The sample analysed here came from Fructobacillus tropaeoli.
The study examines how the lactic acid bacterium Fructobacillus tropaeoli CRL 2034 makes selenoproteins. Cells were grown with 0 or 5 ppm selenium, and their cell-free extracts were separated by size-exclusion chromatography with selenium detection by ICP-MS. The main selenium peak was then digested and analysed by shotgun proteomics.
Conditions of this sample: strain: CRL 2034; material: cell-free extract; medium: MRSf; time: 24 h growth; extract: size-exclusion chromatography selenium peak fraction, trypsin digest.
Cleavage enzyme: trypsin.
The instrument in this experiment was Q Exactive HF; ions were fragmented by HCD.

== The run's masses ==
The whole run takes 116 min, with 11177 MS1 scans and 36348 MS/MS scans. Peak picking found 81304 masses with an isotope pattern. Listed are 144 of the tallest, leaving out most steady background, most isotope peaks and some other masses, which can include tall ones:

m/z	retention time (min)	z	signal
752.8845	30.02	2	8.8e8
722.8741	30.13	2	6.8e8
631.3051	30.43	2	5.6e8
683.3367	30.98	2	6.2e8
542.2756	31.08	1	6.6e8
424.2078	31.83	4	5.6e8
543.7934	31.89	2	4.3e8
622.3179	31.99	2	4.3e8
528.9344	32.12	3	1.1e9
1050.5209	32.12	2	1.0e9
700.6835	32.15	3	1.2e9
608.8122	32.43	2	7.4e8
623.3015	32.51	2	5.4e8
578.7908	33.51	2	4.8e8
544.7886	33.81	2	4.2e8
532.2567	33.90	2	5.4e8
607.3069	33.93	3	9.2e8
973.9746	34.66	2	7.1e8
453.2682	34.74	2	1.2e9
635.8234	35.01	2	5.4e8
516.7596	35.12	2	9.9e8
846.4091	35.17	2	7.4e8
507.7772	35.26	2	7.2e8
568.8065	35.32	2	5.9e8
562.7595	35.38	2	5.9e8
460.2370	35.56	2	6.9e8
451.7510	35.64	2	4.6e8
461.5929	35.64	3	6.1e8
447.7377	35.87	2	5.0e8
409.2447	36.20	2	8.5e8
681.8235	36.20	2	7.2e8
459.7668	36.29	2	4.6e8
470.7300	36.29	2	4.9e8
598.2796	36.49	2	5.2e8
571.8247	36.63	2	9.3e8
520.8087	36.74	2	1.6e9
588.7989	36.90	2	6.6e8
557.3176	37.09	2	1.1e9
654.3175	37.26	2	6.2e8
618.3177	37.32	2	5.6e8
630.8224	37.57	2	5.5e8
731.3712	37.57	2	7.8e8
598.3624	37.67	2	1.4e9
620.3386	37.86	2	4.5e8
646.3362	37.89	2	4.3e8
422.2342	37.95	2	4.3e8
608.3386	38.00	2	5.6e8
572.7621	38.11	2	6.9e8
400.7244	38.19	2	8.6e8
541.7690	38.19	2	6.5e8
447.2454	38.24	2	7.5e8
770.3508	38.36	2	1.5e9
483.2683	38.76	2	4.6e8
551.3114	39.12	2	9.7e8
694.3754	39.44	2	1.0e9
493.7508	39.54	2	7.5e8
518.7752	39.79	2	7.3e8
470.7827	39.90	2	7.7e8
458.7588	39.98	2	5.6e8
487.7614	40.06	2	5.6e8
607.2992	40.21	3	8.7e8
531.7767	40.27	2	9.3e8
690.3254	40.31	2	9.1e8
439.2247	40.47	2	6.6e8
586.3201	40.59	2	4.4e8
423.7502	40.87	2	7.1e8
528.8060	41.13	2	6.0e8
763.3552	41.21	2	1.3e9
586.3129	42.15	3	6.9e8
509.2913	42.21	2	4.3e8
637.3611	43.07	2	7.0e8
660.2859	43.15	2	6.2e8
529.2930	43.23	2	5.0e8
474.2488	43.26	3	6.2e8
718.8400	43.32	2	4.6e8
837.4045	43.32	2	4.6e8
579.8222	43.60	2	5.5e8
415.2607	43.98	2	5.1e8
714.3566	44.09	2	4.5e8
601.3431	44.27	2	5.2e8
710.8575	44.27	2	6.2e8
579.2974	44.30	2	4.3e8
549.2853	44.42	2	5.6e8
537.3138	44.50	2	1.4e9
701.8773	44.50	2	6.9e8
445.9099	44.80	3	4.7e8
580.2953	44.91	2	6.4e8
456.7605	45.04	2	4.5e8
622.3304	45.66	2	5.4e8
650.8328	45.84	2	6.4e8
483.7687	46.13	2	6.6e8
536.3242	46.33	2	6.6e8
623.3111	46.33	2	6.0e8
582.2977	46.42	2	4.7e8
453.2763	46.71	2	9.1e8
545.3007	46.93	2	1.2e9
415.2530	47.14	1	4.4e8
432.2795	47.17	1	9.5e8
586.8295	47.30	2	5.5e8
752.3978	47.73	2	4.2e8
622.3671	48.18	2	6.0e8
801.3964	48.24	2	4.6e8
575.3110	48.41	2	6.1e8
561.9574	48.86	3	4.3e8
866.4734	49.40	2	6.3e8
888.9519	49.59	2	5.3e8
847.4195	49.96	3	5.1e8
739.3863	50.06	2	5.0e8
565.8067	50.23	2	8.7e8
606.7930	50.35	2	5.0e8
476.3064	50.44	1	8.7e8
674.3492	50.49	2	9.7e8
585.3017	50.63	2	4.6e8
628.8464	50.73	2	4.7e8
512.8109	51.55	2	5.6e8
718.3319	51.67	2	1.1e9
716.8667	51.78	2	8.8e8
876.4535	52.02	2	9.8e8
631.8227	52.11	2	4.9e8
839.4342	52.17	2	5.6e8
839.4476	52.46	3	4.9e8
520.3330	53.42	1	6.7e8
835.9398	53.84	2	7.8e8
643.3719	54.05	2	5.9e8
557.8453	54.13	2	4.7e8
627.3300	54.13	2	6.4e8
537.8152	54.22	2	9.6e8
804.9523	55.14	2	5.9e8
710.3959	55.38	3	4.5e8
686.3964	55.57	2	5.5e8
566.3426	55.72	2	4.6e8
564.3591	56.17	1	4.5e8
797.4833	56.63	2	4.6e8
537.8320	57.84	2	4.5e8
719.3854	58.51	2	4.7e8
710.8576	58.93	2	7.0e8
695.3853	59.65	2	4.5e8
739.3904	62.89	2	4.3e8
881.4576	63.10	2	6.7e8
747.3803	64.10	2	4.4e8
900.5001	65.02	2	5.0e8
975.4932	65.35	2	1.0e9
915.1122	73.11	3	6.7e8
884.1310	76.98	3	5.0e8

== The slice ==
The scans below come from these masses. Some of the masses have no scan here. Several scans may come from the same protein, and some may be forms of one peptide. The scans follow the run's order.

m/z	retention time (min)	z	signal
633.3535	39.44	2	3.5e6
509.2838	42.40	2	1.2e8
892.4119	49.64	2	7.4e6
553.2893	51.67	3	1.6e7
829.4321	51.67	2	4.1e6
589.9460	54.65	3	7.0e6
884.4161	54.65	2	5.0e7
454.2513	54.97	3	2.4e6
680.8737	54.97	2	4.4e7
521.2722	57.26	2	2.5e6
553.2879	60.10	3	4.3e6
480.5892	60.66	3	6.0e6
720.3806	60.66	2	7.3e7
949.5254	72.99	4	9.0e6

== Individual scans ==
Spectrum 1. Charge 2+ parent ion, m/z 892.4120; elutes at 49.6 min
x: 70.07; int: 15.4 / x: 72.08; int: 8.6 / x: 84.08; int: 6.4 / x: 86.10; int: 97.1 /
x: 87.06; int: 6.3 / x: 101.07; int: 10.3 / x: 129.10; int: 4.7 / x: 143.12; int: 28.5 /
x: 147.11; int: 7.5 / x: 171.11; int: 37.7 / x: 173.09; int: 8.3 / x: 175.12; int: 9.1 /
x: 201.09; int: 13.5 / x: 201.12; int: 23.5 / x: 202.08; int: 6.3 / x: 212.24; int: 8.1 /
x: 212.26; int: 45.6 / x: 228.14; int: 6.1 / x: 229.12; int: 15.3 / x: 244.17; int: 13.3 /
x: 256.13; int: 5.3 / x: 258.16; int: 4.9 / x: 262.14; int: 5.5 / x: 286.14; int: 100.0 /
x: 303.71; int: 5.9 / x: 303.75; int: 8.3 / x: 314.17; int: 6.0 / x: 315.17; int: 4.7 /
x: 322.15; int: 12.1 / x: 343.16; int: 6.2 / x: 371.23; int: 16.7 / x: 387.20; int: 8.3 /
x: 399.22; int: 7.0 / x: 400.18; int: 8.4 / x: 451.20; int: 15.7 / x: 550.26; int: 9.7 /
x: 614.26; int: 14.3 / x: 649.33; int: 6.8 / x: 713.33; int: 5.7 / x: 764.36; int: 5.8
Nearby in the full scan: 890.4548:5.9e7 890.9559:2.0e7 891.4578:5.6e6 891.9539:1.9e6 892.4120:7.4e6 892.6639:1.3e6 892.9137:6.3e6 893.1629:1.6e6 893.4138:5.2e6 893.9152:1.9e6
Call: GLDINSQDIDVYEM(ox)R
Reliability: 0.99
Alternative assignments: none close
Source protein: ATPase component (PstB) (FTRO_0013610, A0A3F3GZ30)
What each peak is: 72.08 (Imm-V) | 86.10 (Imm-L/I) | 87.06 (Imm-N) | 101.07 (Imm-Q) | 143.12 (a2) | 171.11 (b2) | 175.12 (y1) | 201.12 (internal-LD-CO) | 202.08 (internal-NS) | 228.14 (internal-IN) | 229.12 (internal-LD) | 258.16 (y2-CH4SO) | 286.14 (b3) | 315.17 (internal-INS) | 322.15 (y2) | 343.16 (internal-DIN) | 371.23 (a4) | 387.20 (y3-CH4SO) | 399.22 (b4) | 451.20 (y3) | 550.26 (y4-CH4SO) | 614.26 (y4) | 649.33 (y5-CH4SO) | 713.33 (y5) | 764.36 (y6-CH4SO)

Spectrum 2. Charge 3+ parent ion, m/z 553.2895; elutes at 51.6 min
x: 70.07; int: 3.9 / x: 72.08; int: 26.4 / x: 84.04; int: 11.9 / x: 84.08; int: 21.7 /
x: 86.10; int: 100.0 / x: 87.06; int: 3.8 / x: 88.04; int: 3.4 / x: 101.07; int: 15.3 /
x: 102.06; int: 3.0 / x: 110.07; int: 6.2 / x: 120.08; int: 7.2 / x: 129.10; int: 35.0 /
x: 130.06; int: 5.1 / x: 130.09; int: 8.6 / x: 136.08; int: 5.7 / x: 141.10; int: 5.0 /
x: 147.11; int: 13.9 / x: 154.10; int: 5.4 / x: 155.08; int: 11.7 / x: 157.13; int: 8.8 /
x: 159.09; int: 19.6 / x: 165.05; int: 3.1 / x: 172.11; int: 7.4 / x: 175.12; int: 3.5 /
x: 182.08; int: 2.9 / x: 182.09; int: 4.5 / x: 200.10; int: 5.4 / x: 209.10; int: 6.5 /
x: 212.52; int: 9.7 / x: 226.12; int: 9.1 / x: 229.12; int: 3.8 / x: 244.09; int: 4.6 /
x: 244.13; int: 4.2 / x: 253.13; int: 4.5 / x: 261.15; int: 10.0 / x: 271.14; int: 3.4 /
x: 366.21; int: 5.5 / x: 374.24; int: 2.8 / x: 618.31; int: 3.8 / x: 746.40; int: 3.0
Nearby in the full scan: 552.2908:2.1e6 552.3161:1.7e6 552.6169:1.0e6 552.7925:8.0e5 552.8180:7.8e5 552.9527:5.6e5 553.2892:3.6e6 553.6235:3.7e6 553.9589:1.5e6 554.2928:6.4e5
Call: QAALWDQVKDELNK
Reliability: 0.99
Alternative assignments: none close
Source protein: ATPase component (PstB) (FTRO_0013610, A0A3F3GZ30)
What each peak is: 72.08 (Imm-V) | 84.04 (Imm-E-H2O) | 84.08 (Imm-K-NH3) | 86.10 (Imm-L/I) | 87.06 (Imm-N) | 88.04 (Imm-D) | 101.07 (a1) | 102.06 (Imm-E) | 129.10 (y1-H2O) | 130.09 (y1-NH3) | 147.11 (y1) | 159.09 (Imm-W) | 172.11 (a2) | 182.09 (b2-H2O) | 200.10 (b2) | 244.09 (internal-DQ) | 244.13 (y2-NH3) | 253.13 (b3-H2O) | 261.15 (y2) | 271.14 (b3) | 366.21 (b4-H2O) | 374.24 (y3) | 618.31 (y5) | 746.40 (y6)

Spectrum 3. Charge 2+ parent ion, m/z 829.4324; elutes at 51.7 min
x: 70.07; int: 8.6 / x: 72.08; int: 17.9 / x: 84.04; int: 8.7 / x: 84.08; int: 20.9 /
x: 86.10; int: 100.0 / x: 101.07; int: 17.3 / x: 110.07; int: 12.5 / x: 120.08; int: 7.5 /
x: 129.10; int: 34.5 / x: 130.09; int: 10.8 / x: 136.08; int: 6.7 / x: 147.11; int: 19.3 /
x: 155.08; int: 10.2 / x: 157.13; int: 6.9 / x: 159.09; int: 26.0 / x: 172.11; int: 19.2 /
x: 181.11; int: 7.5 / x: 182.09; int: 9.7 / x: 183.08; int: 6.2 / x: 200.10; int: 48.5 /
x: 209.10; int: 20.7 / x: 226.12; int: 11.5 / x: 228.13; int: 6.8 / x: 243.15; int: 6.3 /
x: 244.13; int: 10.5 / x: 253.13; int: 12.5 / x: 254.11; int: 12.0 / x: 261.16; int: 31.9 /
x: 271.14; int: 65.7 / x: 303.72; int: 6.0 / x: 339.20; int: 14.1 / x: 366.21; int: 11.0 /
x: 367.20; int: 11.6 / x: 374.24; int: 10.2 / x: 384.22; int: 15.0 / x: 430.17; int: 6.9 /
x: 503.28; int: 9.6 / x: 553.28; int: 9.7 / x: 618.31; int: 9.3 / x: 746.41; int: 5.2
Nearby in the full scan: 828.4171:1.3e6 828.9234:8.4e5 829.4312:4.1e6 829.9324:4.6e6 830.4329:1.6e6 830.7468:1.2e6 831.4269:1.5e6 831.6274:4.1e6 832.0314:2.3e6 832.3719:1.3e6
Same neutral mass as scan 2, at another charge and at about the same time. Recurring here: that scan's b2, b3, y1, y2, y3, y5 and y6.
Call: QAALWDQVKDELNK
Reliability: 0.99
Alternative assignments: none close
Source protein: ATPase component (PstB) (FTRO_0013610, A0A3F3GZ30)
What each peak is: 72.08 (Imm-V) | 84.04 (Imm-E-H2O) | 84.08 (Imm-K-NH3) | 86.10 (Imm-L/I) | 101.07 (a1) | 129.10 (y1-H2O) | 130.09 (y1-NH3) | 147.11 (y1) | 159.09 (Imm-W) | 172.11 (a2) | 182.09 (b2-H2O) | 183.08 (b2-NH3) | 200.10 (b2) | 228.13 (internal-QV) | 243.15 (a3) | 244.13 (y2-NH3) | 253.13 (b3-H2O) | 254.11 (b3-NH3) | 261.16 (y2) | 271.14 (b3) | 366.21 (b4-H2O) | 367.20 (b4-NH3) | 374.24 (y3) | 384.22 (b4) | 430.17 (internal-WDQ) | 503.28 (y4) | 553.28 (b5-NH3) | 618.31 (y5) | 746.41 (y6)

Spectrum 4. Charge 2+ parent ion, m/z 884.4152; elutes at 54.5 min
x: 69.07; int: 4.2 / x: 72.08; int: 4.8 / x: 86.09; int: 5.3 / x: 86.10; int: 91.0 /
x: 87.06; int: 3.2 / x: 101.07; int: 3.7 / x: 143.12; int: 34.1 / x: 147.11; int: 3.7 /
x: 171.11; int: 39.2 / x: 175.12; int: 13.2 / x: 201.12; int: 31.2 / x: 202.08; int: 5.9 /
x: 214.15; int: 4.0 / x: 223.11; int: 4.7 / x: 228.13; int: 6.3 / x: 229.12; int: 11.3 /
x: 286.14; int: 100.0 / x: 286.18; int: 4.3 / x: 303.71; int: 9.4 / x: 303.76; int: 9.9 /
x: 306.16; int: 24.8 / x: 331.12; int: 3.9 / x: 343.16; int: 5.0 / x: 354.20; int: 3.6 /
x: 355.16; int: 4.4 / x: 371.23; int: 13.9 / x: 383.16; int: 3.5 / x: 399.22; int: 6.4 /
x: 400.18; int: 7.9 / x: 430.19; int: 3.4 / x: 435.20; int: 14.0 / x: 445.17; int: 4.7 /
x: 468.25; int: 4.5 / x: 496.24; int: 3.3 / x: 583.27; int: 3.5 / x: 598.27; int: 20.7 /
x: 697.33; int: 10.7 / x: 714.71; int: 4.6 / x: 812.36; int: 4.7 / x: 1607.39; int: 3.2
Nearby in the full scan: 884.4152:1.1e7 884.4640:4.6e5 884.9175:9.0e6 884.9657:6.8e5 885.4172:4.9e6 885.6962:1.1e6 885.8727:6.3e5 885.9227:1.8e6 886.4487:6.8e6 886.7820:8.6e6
Compared with scan 1, the neutral mass is about 15.99 Da lighter. Recurring here: that scan's b2, b3, b4 and y1. Shifted by that mass: that scan's y2 to 306.16, y3 to 435.20, y4 to 598.27, y5 to 697.33.
Call: GLDINSQDIDVYEMR
Reliability: 0.99
Alternative assignments: none close
Source protein: ATPase component (PstB) (FTRO_0013610, A0A3F3GZ30)
What each peak is: 72.08 (Imm-V) | 86.10 (Imm-L/I) | 87.06 (Imm-N) | 101.07 (Imm-Q) | 143.12 (a2) | 171.11 (b2) | 175.12 (y1) | 201.12 (internal-LD-CO) | 202.08 (internal-NS) | 228.13 (internal-IN) | 229.12 (internal-LD) | 286.14 (b3) | 306.16 (y2) | 343.16 (internal-DIN) | 371.23 (a4) | 399.22 (b4) | 430.19 (internal-DINS) | 435.20 (y3) | 445.17 (internal-NSQD) | 496.24 (b5-NH3) | 583.27 (b6-NH3) | 598.27 (y4) | 697.33 (y5) | 812.36 (y6)

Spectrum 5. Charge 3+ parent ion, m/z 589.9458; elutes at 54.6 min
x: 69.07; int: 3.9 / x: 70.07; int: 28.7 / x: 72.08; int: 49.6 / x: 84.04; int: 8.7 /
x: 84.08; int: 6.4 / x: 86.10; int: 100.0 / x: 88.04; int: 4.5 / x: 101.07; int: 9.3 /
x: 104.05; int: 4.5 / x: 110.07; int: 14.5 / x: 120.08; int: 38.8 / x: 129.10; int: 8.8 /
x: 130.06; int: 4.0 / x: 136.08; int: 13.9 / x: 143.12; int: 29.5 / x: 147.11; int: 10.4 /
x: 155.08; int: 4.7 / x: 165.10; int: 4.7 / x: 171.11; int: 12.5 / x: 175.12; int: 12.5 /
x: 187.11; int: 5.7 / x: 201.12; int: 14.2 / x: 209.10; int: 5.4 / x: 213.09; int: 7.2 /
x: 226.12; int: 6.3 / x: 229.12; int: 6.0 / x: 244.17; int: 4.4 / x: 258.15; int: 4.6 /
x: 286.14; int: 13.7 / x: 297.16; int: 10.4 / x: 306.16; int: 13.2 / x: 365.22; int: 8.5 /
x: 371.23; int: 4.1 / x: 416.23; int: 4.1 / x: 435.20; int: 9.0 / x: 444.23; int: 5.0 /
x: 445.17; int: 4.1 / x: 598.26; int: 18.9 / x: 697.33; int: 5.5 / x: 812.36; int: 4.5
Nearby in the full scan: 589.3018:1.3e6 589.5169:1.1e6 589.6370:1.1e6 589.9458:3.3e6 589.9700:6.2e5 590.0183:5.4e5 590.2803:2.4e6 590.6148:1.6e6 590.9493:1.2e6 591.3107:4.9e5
Same neutral mass as scan 4, in a different charge state and at about the same time. Recurring here: that scan's b2, b3, y1, y2, y3, y4, y5 and y6.
Call: GLDINSQDIDVYEMR
Reliability: 0.99
Alternative assignments: none close
Source protein: ATPase component (PstB) (FTRO_0013610, A0A3F3GZ30)
What each peak is: 72.08 (Imm-V) | 84.04 (Imm-E-H2O) | 86.10 (Imm-L/I) | 88.04 (Imm-D) | 101.07 (Imm-Q) | 104.05 (Imm-M) | 136.08 (Imm-Y) | 143.12 (a2) | 171.11 (b2) | 175.12 (y1) | 201.12 (internal-LD-CO) | 229.12 (internal-LD) | 258.15 (a3) | 286.14 (b3) | 306.16 (y2) | 435.20 (y3) | 445.17 (internal-NSQD) | 598.26 (y4) | 697.33 (y5) | 812.36 (y6)

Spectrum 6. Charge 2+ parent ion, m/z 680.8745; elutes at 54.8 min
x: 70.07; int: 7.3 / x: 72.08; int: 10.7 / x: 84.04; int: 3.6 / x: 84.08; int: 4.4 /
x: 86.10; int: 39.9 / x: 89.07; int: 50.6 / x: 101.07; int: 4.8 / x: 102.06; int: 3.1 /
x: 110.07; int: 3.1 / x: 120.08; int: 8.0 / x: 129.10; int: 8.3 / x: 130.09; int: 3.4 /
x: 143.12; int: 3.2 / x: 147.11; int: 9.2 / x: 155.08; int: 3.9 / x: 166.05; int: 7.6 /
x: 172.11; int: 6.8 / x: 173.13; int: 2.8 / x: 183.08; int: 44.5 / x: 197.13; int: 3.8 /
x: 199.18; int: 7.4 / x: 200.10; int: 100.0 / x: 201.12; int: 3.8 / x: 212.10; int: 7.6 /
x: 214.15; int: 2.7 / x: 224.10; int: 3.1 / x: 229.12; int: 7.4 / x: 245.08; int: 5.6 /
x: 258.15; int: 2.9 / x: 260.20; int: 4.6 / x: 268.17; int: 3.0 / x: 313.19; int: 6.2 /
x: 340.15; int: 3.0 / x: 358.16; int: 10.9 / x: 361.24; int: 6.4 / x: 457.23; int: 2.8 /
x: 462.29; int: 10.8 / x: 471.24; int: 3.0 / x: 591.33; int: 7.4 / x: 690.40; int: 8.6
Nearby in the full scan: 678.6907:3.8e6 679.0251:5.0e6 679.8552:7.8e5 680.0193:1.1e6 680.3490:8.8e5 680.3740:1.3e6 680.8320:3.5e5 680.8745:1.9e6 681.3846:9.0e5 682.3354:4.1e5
Call: AQLDEIVETTLK selected as M+1
Reliability: 0.99
Alternative assignments: none close
Source protein: ATPase component (PstB) (FTRO_0013610, A0A3F3GZ30)
What each peak is: 72.08 (Imm-V) | 84.04 (Imm-E-H2O) | 84.08 (Imm-K-NH3) | 86.10 (Imm-L/I) | 101.07 (Imm-Q) | 102.06 (Imm-E) | 129.10 (y1-H2O) | 130.09 (y1-NH3) | 147.11 (y1) | 172.11 (a2) | 183.08 (b2-NH3) | 200.10 (b2) | 201.12 (internal-LD-CO) | 229.12 (internal-LD) | 245.08 (internal-DE) | 260.20 (y2) | 313.19 (b3) | 340.15 (internal-LDE-H2O) | 358.16 (internal-LDE) | 361.24 (y3) | 457.23 (internal-DEIV) | 462.29 (y4) | 471.24 (internal-LDEI) | 591.33 (y5) | 690.40 (y6)

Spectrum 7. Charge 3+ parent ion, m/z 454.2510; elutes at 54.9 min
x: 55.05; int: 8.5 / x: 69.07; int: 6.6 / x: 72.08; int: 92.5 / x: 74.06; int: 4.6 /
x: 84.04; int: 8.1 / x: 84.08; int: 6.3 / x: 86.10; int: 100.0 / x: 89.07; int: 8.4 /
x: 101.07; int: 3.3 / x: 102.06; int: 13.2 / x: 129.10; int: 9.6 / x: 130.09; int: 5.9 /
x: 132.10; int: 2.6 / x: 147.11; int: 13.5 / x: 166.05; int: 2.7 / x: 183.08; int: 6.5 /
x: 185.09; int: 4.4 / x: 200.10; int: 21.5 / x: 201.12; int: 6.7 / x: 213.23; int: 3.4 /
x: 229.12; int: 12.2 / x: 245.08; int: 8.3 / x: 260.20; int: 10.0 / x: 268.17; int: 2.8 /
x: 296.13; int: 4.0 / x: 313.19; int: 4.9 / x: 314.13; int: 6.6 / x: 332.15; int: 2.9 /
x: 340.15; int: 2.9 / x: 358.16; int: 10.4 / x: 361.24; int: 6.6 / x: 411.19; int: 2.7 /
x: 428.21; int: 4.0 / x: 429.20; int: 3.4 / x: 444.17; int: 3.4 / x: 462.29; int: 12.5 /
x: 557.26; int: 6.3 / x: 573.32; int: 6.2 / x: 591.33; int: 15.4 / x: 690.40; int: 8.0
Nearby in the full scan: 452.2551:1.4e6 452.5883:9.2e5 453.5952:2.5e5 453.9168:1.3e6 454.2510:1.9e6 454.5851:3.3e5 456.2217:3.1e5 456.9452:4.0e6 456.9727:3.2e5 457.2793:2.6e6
Call: AQLDEIVETTLK selected as M+1
Reliability: 0.99
Alternative assignments: none close
Source protein: ATPase component (PstB) (FTRO_0013610, A0A3F3GZ30)
What each peak is: 72.08 (Imm-V) | 74.06 (y1²⁺) | 84.04 (Imm-E-H2O) | 84.08 (Imm-K-NH3) | 86.10 (Imm-L/I) | 101.07 (Imm-Q) | 102.06 (Imm-E) | 129.10 (y1-H2O) | 130.09 (y1-NH3) | 147.11 (y1) | 183.08 (b2-NH3) | 200.10 (b2) | 201.12 (internal-LD-CO) | 229.12 (internal-LD) | 245.08 (internal-DE) | 260.20 (y2) | 313.19 (b3) | 314.13 (internal-ETT-H2O) | 332.15 (internal-ETT) | 340.15 (internal-LDE-H2O) | 358.16 (internal-LDE) | 361.24 (y3) | 411.19 (b4-NH3) | 428.21 (b4) | 462.29 (y4) | 557.26 (b5) | 573.32 (y5-H2O) | 591.33 (y5) | 690.40 (y6)

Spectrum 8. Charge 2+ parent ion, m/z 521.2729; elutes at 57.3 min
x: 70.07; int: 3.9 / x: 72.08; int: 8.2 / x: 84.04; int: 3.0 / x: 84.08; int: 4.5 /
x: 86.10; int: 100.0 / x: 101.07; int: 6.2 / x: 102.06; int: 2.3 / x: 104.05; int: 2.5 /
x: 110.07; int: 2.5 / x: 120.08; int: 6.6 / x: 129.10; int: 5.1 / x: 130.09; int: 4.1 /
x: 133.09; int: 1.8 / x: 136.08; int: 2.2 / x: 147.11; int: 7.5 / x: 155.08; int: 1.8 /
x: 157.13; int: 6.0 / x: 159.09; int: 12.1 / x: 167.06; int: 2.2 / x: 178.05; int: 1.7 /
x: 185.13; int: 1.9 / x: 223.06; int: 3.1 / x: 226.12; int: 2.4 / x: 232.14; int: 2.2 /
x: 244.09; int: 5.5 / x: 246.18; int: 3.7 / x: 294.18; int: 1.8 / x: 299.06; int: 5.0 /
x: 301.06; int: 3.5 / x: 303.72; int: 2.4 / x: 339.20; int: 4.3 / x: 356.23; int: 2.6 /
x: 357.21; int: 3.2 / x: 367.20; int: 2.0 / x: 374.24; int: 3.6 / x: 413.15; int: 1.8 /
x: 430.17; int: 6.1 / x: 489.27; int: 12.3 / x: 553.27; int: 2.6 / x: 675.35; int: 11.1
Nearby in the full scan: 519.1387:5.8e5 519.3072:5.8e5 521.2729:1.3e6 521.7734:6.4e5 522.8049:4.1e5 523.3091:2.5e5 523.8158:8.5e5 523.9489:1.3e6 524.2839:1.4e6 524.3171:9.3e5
Call: (pyro)-QAALWDQVK
Reliability: 0.99
Alternative assignments: none close
Source protein: ATPase component (PstB) (FTRO_0013610, A0A3F3GZ30)
What each peak is: 72.08 (Imm-V) | 84.04 (a1) | 84.08 (Imm-K-NH3) | 86.10 (Imm-L/I) | 101.07 (Imm-Q) | 129.10 (y1-H2O) | 130.09 (y1-NH3) | 147.11 (y1) | 155.08 (a2) | 157.13 (internal-AL-CO) | 159.09 (Imm-W) | 185.13 (internal-AL) | 226.12 (a3) | 244.09 (internal-DQ) | 246.18 (y2) | 339.20 (a4) | 356.23 (y3-H2O) | 357.21 (y3-NH3) | 367.20 (b4) | 374.24 (y3) | 430.17 (internal-WDQ) | 489.27 (y4) | 553.27 (b5) | 675.35 (y5)

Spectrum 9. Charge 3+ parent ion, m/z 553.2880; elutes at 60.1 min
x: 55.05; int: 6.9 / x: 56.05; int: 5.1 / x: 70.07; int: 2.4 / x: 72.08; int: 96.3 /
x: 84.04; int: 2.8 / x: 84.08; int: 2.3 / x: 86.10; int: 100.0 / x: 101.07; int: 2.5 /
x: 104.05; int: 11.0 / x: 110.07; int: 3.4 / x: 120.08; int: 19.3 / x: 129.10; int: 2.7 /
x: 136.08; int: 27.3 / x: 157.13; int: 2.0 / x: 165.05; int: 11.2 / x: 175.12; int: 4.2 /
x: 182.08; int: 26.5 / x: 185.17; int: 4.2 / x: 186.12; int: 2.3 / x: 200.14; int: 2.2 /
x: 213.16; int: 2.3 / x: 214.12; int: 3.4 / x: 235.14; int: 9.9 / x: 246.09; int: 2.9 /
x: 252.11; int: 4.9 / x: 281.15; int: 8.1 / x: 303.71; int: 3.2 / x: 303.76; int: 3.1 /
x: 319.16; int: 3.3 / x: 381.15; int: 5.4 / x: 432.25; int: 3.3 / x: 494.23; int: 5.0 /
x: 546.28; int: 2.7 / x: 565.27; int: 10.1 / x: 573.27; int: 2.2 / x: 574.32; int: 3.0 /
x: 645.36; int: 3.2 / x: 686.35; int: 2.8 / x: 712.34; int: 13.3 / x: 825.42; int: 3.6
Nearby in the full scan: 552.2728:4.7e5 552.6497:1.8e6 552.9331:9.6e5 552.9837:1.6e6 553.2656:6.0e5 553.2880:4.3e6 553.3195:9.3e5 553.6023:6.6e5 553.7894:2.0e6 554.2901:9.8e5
Call: QAALWDQVKDELNK
Reliability: 0.60
Alternative assignments: something else [0.40]
Source protein: ATPase component (PstB) (FTRO_0013610, A0A3F3GZ30), if the peptide is right
What each peak is: 72.08 (Imm-V) | 84.04 (Imm-E-H2O) | 84.08 (Imm-K-NH3) | 86.10 (Imm-L/I) | 101.07 (a1) | 129.10 (y1-H2O)
Probably co-isolated: DKGASNILVLAAAIGDK, 3+, precursor 552.65. Ions: 319.16 (y3) | 432.25 (y4) | 573.27 (b6) | 574.32 (y6) | 645.36 (y7) | 686.35 (b7)

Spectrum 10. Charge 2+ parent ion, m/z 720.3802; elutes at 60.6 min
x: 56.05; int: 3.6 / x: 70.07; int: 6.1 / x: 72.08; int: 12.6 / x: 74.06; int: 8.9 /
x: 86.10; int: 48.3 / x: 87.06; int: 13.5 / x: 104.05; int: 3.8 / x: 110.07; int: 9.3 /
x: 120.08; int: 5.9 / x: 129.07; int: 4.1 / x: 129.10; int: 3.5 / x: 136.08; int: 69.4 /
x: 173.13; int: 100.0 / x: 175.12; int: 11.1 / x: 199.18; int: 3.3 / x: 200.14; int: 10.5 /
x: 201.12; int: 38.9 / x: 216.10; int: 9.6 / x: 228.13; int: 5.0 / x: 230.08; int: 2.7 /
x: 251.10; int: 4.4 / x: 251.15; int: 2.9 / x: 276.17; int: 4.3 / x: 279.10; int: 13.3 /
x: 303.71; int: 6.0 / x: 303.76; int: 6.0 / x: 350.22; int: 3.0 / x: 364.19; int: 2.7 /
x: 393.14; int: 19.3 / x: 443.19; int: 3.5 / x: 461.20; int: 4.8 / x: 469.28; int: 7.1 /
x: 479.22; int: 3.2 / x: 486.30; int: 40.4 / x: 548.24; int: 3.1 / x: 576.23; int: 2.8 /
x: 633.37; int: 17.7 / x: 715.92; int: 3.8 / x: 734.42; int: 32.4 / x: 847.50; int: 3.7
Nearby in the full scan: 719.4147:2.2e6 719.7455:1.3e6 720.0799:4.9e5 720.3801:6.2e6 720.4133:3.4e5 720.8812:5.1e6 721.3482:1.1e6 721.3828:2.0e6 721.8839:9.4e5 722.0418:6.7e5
Call: SIYDNITFPLTR
Reliability: 0.99
Alternative assignments: none close
Source protein: ATPase component (PstB) (FTRO_0013610, A0A3F3GZ30)
What each peak is: 70.07 (Imm-P) | 74.06 (Imm-T) | 86.10 (Imm-L/I) | 87.06 (Imm-N) | 120.08 (Imm-F) | 136.08 (Imm-Y) | 173.13 (a2) | 175.12 (y1) | 200.14 (internal-NI-CO) | 201.12 (b2) | 228.13 (internal-NI) | 230.08 (internal-DN) | 251.10 (internal-YD-CO) | 276.17 (y2) | 279.10 (internal-YD) | 364.19 (b3) | 393.14 (internal-YDN) | 461.20 (b4-H2O) | 469.28 (y4-NH3) | 479.22 (b4) | 486.30 (y4) | 576.23 (b5-NH3) | 633.37 (y5) | 734.42 (y6) | 847.50 (y7)

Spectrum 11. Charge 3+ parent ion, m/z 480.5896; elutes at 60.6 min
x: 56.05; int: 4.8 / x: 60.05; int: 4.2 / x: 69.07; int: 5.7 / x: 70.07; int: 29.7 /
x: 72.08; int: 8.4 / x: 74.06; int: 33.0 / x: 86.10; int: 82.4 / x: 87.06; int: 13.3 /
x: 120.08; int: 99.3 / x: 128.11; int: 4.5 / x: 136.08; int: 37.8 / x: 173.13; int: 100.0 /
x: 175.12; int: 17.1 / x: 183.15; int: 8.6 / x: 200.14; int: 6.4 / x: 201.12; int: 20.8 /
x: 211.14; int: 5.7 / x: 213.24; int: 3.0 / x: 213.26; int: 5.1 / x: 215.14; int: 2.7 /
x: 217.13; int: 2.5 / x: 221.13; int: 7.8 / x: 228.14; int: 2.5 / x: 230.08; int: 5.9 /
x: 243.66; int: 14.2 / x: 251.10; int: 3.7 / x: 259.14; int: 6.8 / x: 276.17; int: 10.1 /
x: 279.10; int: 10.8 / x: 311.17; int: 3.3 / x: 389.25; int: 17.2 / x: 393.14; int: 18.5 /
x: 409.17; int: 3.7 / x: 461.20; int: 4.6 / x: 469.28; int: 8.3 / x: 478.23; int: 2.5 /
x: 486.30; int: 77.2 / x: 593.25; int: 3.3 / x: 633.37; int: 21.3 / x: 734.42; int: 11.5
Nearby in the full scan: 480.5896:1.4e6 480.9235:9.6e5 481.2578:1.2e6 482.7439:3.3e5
The same neutral mass as scan 10, at another charge and at about the same time. Shared peaks include scan 10's b2, y1, y2, y4, y5 and y6.
Call: SIYDNITFPLTR
Reliability: 0.99
Alternative assignments: none close
Source protein: ATPase component (PstB) (FTRO_0013610, A0A3F3GZ30)
What each peak is: 60.05 (a1) | 70.07 (Imm-P) | 74.06 (Imm-T) | 86.10 (Imm-L/I) | 87.06 (Imm-N) | 120.08 (Imm-F) | 136.08 (Imm-Y) | 173.13 (a2) | 175.12 (y1) | 183.15 (internal-PL-CO) | 200.14 (internal-NI-CO) | 201.12 (b2) | 211.14 (internal-PL) | 215.14 (internal-IT) | 228.14 (internal-NI) | 230.08 (internal-DN) | 243.66 (y4²⁺) | 251.10 (internal-YD-CO) | 259.14 (y2-NH3) | 276.17 (y2) | 279.10 (internal-YD) | 389.25 (y3) | 393.14 (internal-YDN) | 461.20 (b4-H2O) | 469.28 (y4-NH3) | 486.30 (y4) | 593.25 (b5) | 633.37 (y5) | 734.42 (y6)

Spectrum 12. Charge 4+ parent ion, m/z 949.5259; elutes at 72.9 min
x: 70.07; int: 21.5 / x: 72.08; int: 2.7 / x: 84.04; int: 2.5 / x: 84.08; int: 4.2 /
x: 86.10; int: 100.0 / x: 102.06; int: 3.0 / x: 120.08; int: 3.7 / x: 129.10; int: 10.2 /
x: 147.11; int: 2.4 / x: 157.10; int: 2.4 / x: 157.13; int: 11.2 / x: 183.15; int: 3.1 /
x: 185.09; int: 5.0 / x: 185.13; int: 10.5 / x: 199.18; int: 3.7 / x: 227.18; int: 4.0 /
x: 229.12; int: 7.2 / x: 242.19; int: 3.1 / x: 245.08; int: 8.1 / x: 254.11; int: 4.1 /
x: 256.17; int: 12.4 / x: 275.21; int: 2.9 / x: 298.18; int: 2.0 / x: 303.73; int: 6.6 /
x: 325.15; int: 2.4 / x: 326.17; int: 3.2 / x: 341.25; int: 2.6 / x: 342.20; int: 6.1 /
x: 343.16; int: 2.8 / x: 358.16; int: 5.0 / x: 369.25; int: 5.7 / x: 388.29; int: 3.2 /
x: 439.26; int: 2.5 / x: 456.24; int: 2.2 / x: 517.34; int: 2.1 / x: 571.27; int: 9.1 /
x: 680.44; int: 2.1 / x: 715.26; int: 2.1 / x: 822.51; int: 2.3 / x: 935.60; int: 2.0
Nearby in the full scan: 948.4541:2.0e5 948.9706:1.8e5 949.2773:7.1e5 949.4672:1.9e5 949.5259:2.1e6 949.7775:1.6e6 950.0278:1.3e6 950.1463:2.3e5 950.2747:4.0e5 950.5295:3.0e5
Call: ALALKPDILLLDEPSSALDPISSAQFEDTLLELKK selected as M+1
Reliability: 0.90
Alternative assignments: none close
Source protein: ATPase component (PstB) (FTRO_0013610, A0A3F3GZ30)
What each peak is: 70.07 (Imm-P) | 84.04 (Imm-E-H2O) | 84.08 (Imm-K-NH3) | 86.10 (Imm-L/I) | 102.06 (Imm-E) | 120.08 (Imm-F) | 129.10 (y1-H2O) | 147.11 (y1) | 157.10 (internal-PS-CO) | 157.13 (a2) | 185.09 (internal-PS) | 185.13 (b2) | 199.18 (internal-IL-CO) | 227.18 (internal-IL) | 229.12 (internal-DI) | 242.19 (internal-LK) | 245.08 (internal-DE) | 256.17 (b3) | 275.21 (y2) | 298.18 (internal-PIS) | 326.17 (internal-PDI) | 341.25 (a4) | 342.20 (internal-DIL) | 343.16 (internal-PSSA) | 358.16 (internal-LDE) | 369.25 (b4) | 388.29 (y3) | 439.26 (internal-PDIL) | 456.24 (internal-PSSAL) | 517.34 (y4) | 571.27 (internal-PSSALD) | 822.51 (b8) | 935.60 (b9)

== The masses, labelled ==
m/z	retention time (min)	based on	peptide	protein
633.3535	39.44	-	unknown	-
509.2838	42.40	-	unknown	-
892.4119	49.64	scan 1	GLDINSQDIDVYEM(ox)R	ATPase component (PstB) (A0A3F3GZ30)
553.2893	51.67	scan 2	QAALWDQVKDELNK	ATPase component (PstB) (A0A3F3GZ30)
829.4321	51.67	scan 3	QAALWDQVKDELNK	ATPase component (PstB) (A0A3F3GZ30)
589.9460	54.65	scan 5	GLDINSQDIDVYEMR	ATPase component (PstB) (A0A3F3GZ30)
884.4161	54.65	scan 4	GLDINSQDIDVYEMR	ATPase component (PstB) (A0A3F3GZ30)
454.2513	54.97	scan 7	AQLDEIVETTLK selected as M+1	ATPase component (PstB) (A0A3F3GZ30)
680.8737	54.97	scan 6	AQLDEIVETTLK selected as M+1	ATPase component (PstB) (A0A3F3GZ30)
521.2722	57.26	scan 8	(pyro)-QAALWDQVK	ATPase component (PstB) (A0A3F3GZ30)
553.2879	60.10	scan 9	QAALWDQVKDELNK (uncertain)	ATPase component (PstB) (A0A3F3GZ30), if the peptide is right
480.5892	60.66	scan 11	SIYDNITFPLTR	ATPase component (PstB) (A0A3F3GZ30)
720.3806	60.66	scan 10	SIYDNITFPLTR	ATPase component (PstB) (A0A3F3GZ30)
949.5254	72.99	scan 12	ALALKPDILLLDEPSSALDPISSAQFEDTLLELKK selected as M+1	ATPase component (PstB) (A0A3F3GZ30)

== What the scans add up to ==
- Scans 1, 2, 3, 4, 5, 6, 7, 8, 10, 11 and 12: 6 peptides of ATPase component (PstB) (FTRO_0013610, A0A3F3GZ30). These scans cover residues 99-113, 129-140, 147-172 and 190-224 of its 280 residues. Scan 9 may belong here too.